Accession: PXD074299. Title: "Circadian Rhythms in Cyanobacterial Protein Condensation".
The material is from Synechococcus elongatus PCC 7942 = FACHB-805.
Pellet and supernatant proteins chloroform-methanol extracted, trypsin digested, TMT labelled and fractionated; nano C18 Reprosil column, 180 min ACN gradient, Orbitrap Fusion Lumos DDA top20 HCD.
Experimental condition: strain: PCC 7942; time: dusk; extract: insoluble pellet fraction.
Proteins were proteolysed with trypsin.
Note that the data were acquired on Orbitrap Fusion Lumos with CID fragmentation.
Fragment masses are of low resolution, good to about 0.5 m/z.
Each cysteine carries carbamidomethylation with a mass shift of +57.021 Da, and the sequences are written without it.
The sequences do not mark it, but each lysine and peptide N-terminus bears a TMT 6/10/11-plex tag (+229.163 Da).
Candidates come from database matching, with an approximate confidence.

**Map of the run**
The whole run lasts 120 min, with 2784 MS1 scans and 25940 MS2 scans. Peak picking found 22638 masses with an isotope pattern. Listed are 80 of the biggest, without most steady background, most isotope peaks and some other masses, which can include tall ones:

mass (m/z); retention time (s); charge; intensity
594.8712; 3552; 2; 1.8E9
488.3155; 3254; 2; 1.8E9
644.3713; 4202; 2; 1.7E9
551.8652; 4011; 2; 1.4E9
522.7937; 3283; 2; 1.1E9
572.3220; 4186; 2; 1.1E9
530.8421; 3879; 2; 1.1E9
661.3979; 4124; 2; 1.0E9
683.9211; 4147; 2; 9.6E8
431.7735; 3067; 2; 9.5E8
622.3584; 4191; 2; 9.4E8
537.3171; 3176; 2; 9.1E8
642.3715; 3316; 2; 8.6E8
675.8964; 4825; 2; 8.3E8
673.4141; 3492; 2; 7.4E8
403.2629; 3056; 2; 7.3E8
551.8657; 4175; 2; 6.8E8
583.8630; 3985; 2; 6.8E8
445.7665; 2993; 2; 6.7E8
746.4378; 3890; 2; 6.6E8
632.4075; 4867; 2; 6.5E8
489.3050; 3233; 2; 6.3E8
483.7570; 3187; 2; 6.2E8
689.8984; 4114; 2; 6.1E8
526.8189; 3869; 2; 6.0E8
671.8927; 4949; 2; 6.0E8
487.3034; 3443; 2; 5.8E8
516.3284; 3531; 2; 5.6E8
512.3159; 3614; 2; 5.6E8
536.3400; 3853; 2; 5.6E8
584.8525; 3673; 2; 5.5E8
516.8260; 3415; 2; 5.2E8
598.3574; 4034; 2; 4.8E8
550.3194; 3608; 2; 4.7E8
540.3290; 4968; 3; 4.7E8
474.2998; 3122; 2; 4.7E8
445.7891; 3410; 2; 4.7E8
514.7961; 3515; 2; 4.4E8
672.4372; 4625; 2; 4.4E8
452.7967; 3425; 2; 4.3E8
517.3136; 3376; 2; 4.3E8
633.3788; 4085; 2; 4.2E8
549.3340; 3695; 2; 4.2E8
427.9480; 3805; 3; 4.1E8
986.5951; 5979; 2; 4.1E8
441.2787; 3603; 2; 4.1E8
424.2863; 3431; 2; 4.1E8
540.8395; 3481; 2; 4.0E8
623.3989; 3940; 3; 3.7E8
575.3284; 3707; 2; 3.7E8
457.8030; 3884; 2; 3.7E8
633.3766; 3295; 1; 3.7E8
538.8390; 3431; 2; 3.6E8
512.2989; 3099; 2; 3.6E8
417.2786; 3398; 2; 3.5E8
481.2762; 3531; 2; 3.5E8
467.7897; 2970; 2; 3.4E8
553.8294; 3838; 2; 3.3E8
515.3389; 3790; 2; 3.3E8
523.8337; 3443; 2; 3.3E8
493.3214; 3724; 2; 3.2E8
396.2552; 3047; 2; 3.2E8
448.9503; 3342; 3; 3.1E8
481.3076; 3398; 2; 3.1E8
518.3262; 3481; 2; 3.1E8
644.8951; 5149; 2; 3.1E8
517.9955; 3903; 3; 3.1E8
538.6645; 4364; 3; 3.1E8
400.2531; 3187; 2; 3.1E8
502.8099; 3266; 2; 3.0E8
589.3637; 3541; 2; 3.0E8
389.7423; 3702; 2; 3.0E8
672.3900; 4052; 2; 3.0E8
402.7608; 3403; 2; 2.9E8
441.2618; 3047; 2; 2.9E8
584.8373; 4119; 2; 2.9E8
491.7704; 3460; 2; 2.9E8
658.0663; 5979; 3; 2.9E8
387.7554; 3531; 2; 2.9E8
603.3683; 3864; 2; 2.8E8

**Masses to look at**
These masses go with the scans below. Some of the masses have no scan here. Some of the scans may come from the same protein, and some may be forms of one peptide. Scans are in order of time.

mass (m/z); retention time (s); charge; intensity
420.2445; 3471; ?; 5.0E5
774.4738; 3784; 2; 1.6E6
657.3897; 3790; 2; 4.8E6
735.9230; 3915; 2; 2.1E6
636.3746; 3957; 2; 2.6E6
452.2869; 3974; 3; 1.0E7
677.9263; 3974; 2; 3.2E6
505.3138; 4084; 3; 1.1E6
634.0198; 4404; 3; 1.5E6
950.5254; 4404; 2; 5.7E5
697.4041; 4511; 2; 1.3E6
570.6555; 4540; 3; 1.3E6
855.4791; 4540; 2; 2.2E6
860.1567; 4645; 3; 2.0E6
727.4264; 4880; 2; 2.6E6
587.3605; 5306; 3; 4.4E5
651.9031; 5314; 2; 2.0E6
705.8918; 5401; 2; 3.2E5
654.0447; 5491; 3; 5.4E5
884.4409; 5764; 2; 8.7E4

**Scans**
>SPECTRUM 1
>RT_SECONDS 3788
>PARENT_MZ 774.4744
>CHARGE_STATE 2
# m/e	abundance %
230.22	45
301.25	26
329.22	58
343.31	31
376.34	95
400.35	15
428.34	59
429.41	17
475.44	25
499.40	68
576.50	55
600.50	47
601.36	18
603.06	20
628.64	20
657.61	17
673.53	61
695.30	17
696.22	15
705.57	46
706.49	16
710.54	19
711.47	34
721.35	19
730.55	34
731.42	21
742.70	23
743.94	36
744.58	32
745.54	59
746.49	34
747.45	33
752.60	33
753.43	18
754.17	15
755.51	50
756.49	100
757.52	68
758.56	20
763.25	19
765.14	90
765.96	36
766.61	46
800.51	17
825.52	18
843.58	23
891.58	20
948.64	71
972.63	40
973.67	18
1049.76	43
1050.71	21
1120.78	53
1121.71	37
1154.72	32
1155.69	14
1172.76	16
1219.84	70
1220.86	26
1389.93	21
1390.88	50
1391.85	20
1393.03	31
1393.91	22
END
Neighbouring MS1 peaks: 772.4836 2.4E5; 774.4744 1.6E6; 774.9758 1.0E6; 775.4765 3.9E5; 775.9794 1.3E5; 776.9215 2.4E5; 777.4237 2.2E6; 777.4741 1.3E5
Match: VVATGSVETVK
Certainty: near certain, 99%
Labelled peaks:
y1	376.34
y7	948.64
y10	1219.84
b3	499.40
b2	428.34
b1	329.22
y3	576.50
y9	1120.78
b4	600.50
y4	705.57
y8	1049.76
b8	972.63
y9 M+1	1121.71
b6	744.58
b10-H2O	1154.72
y10 M+1	1220.86
a1	301.25
y2	475.44
b7	843.58
y8 M+1	1050.71
y6	891.58
b7-H2O	825.52
b4 M+1	601.36
b8 M+1	973.67
b5	657.61
b2 M+1	429.41
b10	1172.76
y4 M+1	706.49
a2	400.35
b10-H2O M+1	1155.69

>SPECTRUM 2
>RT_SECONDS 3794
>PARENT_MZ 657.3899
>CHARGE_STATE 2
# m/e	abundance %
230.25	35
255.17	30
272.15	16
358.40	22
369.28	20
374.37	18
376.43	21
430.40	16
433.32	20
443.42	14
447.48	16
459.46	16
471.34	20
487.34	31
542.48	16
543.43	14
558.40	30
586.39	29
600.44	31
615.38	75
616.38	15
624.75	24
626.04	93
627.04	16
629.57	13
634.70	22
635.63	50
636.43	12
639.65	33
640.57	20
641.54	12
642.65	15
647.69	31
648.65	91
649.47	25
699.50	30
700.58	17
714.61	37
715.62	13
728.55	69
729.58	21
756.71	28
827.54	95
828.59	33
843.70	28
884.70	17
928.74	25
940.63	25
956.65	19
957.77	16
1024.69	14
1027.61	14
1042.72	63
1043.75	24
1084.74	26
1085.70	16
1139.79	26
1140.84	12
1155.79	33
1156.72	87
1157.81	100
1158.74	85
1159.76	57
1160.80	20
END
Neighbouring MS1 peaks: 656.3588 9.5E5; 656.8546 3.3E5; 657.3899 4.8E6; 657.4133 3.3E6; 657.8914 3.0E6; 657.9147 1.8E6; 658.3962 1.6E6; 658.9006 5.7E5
Match: GSLQIVTNPR
Certainty: near certain, 99%
Labelled peaks:
y7	827.54
prec-H2O^2+	648.65
b4	615.38
b5	728.55
b8	1042.72
y7 M+1	828.59
y4 or b3	487.34
y2-NH3	255.17
y6	699.50
y5	586.39
b9	1139.79
b7	928.74
y8	940.63
b8 M+1	1043.75
b5 M+1	729.58
y3-NH3	369.28
b2	374.37
y6 M+1	700.58
y2	272.15
a3	459.46
b4 M+1	616.38
b8-H2O	1024.69
y9	1027.61
b9 M+1	1140.84

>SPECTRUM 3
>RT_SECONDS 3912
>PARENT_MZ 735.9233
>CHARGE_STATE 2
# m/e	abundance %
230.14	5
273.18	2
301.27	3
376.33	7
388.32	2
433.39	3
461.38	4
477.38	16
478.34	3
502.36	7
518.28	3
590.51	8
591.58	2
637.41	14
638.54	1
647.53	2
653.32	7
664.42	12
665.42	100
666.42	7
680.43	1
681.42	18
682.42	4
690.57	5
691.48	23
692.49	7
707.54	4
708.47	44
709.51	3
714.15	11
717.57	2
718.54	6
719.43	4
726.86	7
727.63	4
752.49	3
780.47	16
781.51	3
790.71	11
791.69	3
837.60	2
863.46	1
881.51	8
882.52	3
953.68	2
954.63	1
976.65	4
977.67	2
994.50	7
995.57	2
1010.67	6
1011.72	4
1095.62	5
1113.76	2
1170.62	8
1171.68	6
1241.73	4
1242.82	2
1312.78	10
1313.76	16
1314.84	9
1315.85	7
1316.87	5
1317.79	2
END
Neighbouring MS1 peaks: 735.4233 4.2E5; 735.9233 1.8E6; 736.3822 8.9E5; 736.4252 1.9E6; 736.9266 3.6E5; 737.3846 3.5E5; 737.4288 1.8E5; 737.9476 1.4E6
Match: ACGYVTITK
Certainty: near certain, 99%
Labelled peaks:
y4	691.48
b4	681.42
y2	477.38
b5	780.47
y5	790.71
y8	1170.62
b6	881.51
y3	590.51
b7	994.50
y1	376.33
y4 M+1	692.49
y7	1010.67
y8 M+1	1171.68
b8	1095.62
b7-H2O	976.65
b2	461.38
b4 M+1	682.42
y7 M+1	1011.72
b6 M+1	882.52
b3	518.28
y2 M+1	478.34
b1	301.27
b5 M+1	781.51
y5 M+1	791.69
a2	433.39
a5	752.49
y6	953.68
b7 M+1	995.57
y3 M+1	591.58
b7-H2O M+1	977.67
y6 M+1	954.63
b6-H2O	863.46

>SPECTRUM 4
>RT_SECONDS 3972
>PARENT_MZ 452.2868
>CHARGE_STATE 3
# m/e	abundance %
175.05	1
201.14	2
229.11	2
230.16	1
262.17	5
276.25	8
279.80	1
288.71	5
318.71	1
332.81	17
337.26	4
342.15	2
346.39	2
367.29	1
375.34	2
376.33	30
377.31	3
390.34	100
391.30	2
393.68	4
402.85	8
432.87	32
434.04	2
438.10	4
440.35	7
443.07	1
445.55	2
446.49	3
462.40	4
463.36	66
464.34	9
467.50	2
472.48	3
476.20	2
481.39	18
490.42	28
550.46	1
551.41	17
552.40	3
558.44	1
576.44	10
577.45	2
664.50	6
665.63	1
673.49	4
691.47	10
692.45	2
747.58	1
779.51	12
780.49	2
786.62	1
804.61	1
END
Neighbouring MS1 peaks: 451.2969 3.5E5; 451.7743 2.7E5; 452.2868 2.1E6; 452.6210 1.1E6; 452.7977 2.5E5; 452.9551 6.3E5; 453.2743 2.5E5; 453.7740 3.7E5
Match: HAILDLSK
Certainty: near certain, 99%
Labelled peaks:
b5^2+	390.34
y2	463.36
y1	376.33
b7^2+	490.42
b7-H2O^2+	481.39
b3	551.41
b4^2+	332.81
b5	779.51
y4	691.47
y3	576.44
y2 M+1	464.34
y5^2+	402.85
b3^2+	276.25
b4	664.50
y3^2+	288.71
y4-H2O^2+	337.26
y4-H2O	673.49
y1 M+1	377.31
b3 M+1	552.40
b5 M+1	780.49
y4 M+1	692.45
y3 M+1	577.45
b4 M+1	665.63

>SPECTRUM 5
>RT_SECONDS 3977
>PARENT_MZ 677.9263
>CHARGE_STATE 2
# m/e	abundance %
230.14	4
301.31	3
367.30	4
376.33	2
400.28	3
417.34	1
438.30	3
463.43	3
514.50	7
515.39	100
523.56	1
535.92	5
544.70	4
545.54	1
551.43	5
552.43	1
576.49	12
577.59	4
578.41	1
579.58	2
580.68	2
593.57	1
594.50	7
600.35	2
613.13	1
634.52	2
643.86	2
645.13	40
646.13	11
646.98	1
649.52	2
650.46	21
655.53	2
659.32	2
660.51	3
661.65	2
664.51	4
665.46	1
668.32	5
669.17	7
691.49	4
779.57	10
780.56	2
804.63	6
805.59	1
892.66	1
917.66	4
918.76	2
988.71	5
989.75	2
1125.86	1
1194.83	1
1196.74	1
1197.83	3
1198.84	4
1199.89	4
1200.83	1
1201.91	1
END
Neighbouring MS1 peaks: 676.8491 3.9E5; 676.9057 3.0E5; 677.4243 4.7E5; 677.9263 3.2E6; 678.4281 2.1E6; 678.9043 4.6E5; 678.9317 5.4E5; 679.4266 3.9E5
Same neutral mass as scan 4, in a different charge state and at about the same time. Recurring here: scan 4's b3, b4, b5, y1, y2, y3 and y4.
Match: HAILDLSK
Certainty: near certain, 99%
Labelled peaks:
y3	576.49
b5	779.57
prec-H2O^2+	669.17
y5	804.63
b3	551.43
y7	988.71
y4	691.49
y6	917.66
b4	664.51
b1	367.30
y3 M+1	577.59
y2	463.43
b2	438.30
y1	376.33
y6 M+1	918.76
y7 M+1	989.75
b5 M+1	780.56
y5 M+1	805.59
b3 M+1	552.43
b6	892.66
b4 M+1	665.46

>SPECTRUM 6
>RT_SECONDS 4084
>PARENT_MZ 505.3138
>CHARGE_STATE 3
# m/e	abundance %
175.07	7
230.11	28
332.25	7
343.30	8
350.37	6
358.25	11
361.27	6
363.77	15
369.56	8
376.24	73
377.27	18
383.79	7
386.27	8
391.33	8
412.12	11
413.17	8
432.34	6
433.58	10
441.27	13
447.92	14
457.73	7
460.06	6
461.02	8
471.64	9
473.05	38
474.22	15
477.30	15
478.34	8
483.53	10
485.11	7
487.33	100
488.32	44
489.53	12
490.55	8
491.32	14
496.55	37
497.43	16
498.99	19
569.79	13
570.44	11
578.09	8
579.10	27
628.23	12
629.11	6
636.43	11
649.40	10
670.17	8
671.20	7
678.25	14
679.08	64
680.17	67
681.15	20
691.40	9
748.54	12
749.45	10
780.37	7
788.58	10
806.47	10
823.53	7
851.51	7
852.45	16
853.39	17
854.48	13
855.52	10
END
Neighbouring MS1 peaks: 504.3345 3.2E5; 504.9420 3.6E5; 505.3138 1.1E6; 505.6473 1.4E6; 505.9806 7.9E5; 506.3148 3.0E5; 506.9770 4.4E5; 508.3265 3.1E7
Match: RPLGLGWEK
Certainty: likely, 70%
Labelled peaks:
y2-H2O	487.33
y1	376.24
y2-H2O M+1	488.32
b7-H2O^2+	496.55
y1 M+1	377.27
b8^2+	569.79
y4 or b5-H2O	748.54
a1 or y1-H2O	358.25
y3	691.40
b1	386.27
b6	823.53
b5^2+	383.79
y6^2+	460.06

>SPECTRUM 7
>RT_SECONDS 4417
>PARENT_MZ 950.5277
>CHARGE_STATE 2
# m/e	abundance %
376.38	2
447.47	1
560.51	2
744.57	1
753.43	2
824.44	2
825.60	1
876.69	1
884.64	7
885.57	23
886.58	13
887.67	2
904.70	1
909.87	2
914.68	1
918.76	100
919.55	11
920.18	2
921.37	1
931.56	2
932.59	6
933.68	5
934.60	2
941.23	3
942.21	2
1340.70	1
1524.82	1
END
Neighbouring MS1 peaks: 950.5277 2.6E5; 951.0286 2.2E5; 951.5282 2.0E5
Match: ICSYAQGM(ox)ALLAK
Certainty: very likely, 90%
Labelled peaks:
b5	824.44
y1	376.38
y3	560.51
b4	753.43
b12	1524.82
y5	744.57
b10	1340.70
b5 M+1	825.60

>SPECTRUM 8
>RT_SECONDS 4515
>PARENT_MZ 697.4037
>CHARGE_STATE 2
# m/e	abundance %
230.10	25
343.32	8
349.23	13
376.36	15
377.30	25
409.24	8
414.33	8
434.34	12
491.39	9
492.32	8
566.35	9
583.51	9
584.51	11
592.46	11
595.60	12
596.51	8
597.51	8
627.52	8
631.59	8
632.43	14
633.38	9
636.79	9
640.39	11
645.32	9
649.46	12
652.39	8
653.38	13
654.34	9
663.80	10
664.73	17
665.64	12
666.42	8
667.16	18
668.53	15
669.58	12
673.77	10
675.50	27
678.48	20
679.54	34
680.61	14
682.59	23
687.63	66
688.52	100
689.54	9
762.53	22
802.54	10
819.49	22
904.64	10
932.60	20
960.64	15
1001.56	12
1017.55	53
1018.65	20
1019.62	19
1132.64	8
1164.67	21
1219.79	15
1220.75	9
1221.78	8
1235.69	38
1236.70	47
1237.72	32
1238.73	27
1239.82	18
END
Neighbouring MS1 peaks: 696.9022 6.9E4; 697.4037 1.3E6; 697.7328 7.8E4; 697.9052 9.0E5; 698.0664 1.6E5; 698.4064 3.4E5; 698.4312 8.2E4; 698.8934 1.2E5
Match: FGGTGLGLSISR
Certainty: near certain, 99%
Labelled peaks:
prec-H2O^2+	688.52
y11	1017.55
b1	377.30
b6	762.53
b7	819.49
y11 M+1	1018.65
b8	932.60
y10	960.64
b11	1219.79
y6	632.43
a1	349.23
b2	434.34
b9-H2O	1001.56
b5	649.46
b4	592.46
a8	904.64
y8	802.54
b11 M+1	1220.75
b3	491.39
b10	1132.64

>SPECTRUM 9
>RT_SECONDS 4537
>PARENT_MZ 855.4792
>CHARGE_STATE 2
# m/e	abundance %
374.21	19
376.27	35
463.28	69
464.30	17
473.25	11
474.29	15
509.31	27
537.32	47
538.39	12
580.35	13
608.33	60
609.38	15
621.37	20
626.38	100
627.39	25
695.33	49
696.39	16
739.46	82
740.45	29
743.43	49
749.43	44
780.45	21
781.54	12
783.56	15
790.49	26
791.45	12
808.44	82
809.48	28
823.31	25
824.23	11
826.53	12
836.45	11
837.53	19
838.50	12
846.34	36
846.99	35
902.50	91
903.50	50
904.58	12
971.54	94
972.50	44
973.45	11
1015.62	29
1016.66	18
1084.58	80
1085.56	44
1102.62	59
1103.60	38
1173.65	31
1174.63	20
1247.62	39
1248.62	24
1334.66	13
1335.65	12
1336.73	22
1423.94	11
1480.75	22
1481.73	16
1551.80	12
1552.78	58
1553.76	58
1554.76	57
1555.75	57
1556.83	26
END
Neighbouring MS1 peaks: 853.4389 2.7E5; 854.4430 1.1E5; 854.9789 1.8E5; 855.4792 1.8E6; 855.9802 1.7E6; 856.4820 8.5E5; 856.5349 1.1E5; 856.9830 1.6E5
Match: GSYASLYLYSK
Certainty: near certain, 99%
Labelled peaks:
y3	626.38
b7	971.54
y5	902.50
b6	808.44
y4	739.46
b8	1084.58
y2	463.28
b4	608.33
y7	1102.62
y5 M+1	903.50
b5	695.33
b3	537.32
b7 M+1	972.50
b8 M+1	1085.56
b9	1247.62
y7 M+1	1103.60
prec-H2O^2+	846.34
y1	376.27
y8	1173.65
y4 M+1	740.45
y6	1015.62
b6 M+1	809.48
a3	509.31
b6-H2O	790.49
y3 M+1	627.39
b9 M+1	1248.62
y9	1336.73
a6	780.45
y8 M+1	1174.63
b2	374.21
y6 M+1	1016.66
y2 M+1	464.30
b5 M+1	696.39
b10	1334.66
a4	580.35
b6-H2O M+1	791.45
b10 M+1	1335.65
b3 M+1	538.39

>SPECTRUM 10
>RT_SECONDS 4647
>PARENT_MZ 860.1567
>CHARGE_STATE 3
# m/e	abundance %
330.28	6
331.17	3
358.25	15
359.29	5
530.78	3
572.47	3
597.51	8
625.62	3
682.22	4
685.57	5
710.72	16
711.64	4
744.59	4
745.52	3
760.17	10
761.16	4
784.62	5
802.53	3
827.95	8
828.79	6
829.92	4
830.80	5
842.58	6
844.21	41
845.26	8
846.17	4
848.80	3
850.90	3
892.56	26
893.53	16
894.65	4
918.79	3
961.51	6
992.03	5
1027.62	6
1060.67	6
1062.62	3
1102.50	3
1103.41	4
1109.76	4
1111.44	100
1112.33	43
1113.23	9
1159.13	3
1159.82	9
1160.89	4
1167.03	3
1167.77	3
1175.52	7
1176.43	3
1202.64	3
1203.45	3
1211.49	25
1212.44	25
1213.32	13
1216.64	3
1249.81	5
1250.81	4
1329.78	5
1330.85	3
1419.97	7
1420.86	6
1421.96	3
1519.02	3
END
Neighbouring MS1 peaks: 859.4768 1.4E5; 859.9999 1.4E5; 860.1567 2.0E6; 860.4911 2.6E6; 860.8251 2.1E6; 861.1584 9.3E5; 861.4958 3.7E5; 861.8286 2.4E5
Match: QPAAFCGVVGLKPTYGLVSR
Certainty: near certain, 99%
Labelled peaks:
y19^2+	1111.44
b12^2+	844.21
y8	892.56
y8 M+1	893.53
y11^2+	710.72
b1	358.25
y12^2+	760.17
b4	597.51
y11	1419.97
b7	961.51
y11 M+1	1420.86
b8	1060.67
a1	330.28
b11	1329.78
b1 M+1	359.29
y9	1249.81
y10^2+	682.22
b5	744.59
y9 M+1	1250.81
b17^2+	1109.76
y18^2+	1062.62
y9^2+	625.62
b5 M+1	745.52
y12	1519.02
b10	1216.64
b11 M+1	1330.85

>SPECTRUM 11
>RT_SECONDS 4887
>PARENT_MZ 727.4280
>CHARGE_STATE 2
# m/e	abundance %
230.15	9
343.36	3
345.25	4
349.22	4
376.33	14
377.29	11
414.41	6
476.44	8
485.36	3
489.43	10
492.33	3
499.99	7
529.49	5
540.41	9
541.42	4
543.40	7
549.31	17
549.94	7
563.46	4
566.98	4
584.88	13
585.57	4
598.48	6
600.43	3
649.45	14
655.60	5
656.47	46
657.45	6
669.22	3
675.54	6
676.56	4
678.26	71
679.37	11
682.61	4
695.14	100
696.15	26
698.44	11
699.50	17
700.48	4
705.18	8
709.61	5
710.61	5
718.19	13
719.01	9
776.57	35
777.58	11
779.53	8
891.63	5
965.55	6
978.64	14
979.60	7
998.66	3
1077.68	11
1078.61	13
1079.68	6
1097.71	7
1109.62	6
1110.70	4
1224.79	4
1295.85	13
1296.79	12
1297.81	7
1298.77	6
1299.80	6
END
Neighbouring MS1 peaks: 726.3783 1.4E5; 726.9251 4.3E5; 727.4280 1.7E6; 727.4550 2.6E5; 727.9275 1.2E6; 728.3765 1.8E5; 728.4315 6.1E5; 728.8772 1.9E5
Match: FVSDTWLK
Certainty: near certain, 99%
Labelled peaks:
b4	678.26
y4	776.57
y6	978.64
y1	376.33
b7	1078.61
y7	1077.68
y4 M+1	777.58
b4 M+1	679.37
b1	377.29
y2	489.43
b2	476.44
b5	779.53
y6 M+1	979.60
b6	965.55
b7 M+1	1079.68
y3	675.54
y5	891.63
b3	563.46
a1	349.22

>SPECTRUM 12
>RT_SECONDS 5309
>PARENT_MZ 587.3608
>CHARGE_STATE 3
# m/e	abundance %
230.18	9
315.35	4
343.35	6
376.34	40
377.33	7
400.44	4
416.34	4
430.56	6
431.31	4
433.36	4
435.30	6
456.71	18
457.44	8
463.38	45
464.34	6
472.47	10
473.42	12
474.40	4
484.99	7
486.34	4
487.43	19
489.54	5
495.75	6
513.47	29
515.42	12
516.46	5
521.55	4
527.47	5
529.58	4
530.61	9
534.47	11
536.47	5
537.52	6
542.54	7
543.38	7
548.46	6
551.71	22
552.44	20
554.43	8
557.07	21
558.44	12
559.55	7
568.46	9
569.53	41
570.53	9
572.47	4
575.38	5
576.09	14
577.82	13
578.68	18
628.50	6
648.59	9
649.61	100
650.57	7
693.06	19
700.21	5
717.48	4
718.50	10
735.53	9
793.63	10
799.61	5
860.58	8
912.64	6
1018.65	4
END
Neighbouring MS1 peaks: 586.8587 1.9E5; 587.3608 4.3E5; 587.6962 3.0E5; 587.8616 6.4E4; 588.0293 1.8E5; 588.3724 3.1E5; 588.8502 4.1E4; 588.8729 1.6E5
Match: QTLLNLLSNASK
Certainty: near certain, 99%
Labelled peaks:
b10^2+	649.61
y2	463.38
y1	376.34
b7^2+	513.47
b8^2+	557.07
b11^2+ or y11-H2O^2+	693.06
y3	534.47
y7-H2O^2+	472.47
y5-NH3	718.50
y4	648.59
y5	735.53
b3-H2O	554.43
y1 M+1	377.33
y2 M+1	464.34
b6	912.64
b5	799.61
y5-H2O	717.48
b3	572.47

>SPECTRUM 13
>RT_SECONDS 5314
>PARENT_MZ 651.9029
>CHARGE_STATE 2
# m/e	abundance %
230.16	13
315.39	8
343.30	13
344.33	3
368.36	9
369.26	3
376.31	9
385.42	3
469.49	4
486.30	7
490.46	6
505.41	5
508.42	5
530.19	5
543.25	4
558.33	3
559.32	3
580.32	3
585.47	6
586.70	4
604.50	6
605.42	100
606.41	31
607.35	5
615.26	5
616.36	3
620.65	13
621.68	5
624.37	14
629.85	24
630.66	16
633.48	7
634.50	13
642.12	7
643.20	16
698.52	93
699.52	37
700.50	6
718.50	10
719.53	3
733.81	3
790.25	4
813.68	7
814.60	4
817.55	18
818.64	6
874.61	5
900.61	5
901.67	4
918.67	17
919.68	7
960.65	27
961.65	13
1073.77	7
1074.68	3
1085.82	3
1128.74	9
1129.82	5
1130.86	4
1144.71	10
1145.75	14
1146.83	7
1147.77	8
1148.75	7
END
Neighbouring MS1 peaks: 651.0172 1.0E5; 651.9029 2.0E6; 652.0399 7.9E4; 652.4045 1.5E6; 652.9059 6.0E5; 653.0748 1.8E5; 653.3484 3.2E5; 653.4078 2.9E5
Match: IFDLVTPIR
Certainty: near certain, 99%
Labelled peaks:
b3	605.42
y6	698.52
y6 M+1	699.52
b3 M+1	606.41
y8	960.65
b5	817.55
b6	918.67
prec-H2O^2+	643.20
b1	343.30
y8 M+1	961.65
b4	718.50
b8	1128.74
y3-NH3	368.36
a1	315.39
b6 M+1	919.68
y7	813.68
y4	486.30
b2	490.46
b5 M+1	818.64
y5	585.47
b6-H2O	900.61
b8 M+1	1129.82
b6-H2O M+1	901.67
y7 M+1	814.60
b4 M+1	719.53
y3	385.42
y3-NH3 M+1	369.26

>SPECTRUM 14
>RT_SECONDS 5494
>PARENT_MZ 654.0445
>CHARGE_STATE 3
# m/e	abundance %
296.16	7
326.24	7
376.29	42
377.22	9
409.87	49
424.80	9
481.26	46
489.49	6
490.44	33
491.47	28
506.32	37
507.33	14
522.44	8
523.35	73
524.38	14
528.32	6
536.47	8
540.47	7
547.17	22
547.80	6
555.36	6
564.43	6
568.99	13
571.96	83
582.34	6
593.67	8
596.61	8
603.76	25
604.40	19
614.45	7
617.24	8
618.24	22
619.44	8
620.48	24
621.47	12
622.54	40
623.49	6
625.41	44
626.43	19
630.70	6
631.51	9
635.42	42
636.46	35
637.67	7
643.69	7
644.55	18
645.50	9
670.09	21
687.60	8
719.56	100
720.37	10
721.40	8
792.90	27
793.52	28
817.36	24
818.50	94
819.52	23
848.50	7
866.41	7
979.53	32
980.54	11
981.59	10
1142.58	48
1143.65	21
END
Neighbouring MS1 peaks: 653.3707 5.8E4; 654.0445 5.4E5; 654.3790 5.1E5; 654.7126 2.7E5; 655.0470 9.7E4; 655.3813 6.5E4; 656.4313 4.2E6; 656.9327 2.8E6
Match: SDFVSTLYPVVFK
Certainty: near certain, 99%
Labelled peaks:
b11^2+	719.56
y5	818.50
b8^2+	571.96
y2	523.35
y5^2+	409.87
b8	1142.58
b7-H2O^2+	481.26
y1	376.29
y3	622.54
y2-NH3	506.32
b7^2+	490.44
b7	979.53
b12^2+	792.90
b9^2+	620.48
y5 M+1	819.52
b10^2+	670.09
b8 M+1	1143.65
y3-H2O	604.40
y2-NH3 M+1	507.33
y2 M+1	524.38
b7 M+1	980.54
y1 M+1	377.22
b6-H2O^2+	424.80
b6-H2O	848.50
b6	866.41
y3 M+1	623.49
y7^2+	547.80

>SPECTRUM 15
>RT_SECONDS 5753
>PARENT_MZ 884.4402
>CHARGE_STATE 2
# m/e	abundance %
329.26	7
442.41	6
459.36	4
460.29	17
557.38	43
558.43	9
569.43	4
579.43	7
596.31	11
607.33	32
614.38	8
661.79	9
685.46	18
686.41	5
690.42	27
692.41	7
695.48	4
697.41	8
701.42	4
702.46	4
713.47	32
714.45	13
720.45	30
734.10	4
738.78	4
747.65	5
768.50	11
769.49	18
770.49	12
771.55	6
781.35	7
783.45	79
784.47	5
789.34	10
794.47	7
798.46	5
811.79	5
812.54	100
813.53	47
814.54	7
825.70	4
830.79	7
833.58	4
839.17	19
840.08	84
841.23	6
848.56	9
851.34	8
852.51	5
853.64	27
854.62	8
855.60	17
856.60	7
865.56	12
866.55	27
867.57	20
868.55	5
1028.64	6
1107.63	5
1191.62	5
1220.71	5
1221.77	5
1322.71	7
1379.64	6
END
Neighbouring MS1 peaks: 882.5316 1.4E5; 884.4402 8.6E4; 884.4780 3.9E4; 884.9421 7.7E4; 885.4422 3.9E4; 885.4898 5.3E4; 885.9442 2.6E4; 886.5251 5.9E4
Match: GNPAQALM(ox)YMGWIA
Certainty: toss-up, 55%
Runners-up: GNP(ox)AQALMYMGWIA - long shot, 30%
These differ only in where the modification sits.
Labelled peaks (first sequence):
b6	768.50
b5	697.41
b10	1322.71
b11	1379.64
b8	1028.64
b9	1191.62
b4	569.43

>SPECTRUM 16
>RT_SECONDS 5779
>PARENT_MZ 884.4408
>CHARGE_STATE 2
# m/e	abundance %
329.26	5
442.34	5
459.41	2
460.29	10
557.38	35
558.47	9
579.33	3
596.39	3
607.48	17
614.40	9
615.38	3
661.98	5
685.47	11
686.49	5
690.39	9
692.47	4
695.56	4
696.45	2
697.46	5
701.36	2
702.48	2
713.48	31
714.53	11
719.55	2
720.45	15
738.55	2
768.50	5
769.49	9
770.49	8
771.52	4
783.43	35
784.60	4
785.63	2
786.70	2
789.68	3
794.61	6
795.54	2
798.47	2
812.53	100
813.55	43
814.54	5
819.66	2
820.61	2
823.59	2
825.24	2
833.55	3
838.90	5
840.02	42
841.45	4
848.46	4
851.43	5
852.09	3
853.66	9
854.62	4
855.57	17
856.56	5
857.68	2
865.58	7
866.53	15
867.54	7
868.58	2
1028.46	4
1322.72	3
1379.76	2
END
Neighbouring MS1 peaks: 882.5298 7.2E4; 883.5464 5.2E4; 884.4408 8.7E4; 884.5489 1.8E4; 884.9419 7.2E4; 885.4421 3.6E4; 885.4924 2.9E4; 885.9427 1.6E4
Match: GNPAQALM(ox)YMGWIA
Certainty: toss-up, 60%
Runners-up: GNP(ox)AQALMYMGWIA - long shot, 15%
These differ only in where the modification sits.
Labelled peaks (first sequence):
b5	697.46
b6	768.50
b8	1028.46
b10	1322.72
b11	1379.76

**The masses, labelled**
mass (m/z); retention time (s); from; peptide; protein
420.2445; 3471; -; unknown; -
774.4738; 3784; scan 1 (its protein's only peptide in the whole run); VVATGSVETVK; ATPase (Q31MQ0) (rests on one peptide)
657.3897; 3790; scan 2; GSLQIVTNPR; Anti-sigma factor antagonist (Q31LB8)
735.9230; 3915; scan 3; ACGYVTITK; SpoVT-AbrB domain-containing protein (Q31KY4)
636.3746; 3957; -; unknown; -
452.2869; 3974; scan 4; HAILDLSK; Anti-sigma factor antagonist (Q31LB8)
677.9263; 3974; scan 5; HAILDLSK; Anti-sigma factor antagonist (Q31LB8)
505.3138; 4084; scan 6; RPLGLGWEK (uncertain); -
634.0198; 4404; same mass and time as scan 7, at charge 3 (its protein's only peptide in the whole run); ICSYAQGM(ox)ALLAK; gnd (rests on one peptide)
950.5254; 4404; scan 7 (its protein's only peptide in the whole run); ICSYAQGM(ox)ALLAK; gnd (rests on one peptide)
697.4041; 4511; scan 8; FGGTGLGLSISR; Circadian input-output histidine kinase CikA (Q31M73)
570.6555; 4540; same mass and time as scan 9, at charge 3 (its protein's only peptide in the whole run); GSYASLYLYSK; Modulator of DNA gyrase (Q31NQ0) (rests on one peptide)
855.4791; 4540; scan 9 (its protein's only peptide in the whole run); GSYASLYLYSK; Modulator of DNA gyrase (Q31NQ0) (rests on one peptide)
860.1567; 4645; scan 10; QPAAFCGVVGLKPTYGLVSR; gatA
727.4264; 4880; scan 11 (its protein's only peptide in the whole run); FVSDTWLK; Phosphatidylglycerol lysyltransferase C-terminal domain-containing protein (Q31Q13) (rests on one peptide)
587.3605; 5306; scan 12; QTLLNLLSNASK; Circadian input-output histidine kinase CikA (Q31M73)
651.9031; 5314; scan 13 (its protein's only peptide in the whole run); IFDLVTPIR; Metal dependent phosphohydrolase (Q31Q58) (rests on one peptide)
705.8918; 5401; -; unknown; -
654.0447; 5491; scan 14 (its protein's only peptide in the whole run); SDFVSTLYPVVFK; Probable soluble lytic transglycosylase (Q31LA8) (rests on one peptide)
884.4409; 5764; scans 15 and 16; GNPAQALM(ox)YMGWIA (uncertain); opcA, if the peptide is right

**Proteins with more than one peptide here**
- Scans 2, 4 and 5: 2 peptides of Anti-sigma factor antagonist (Synpcc7942_2121, Q31LB8). These scans cover residues 60-67 and 91-100 of its 130 residues.
- Scans 8 and 12: 2 peptides of Circadian input-output histidine kinase CikA (Synpcc7942_1816, Q31M73). These scans cover residues 599-610 and 662-673 of its 977 residues.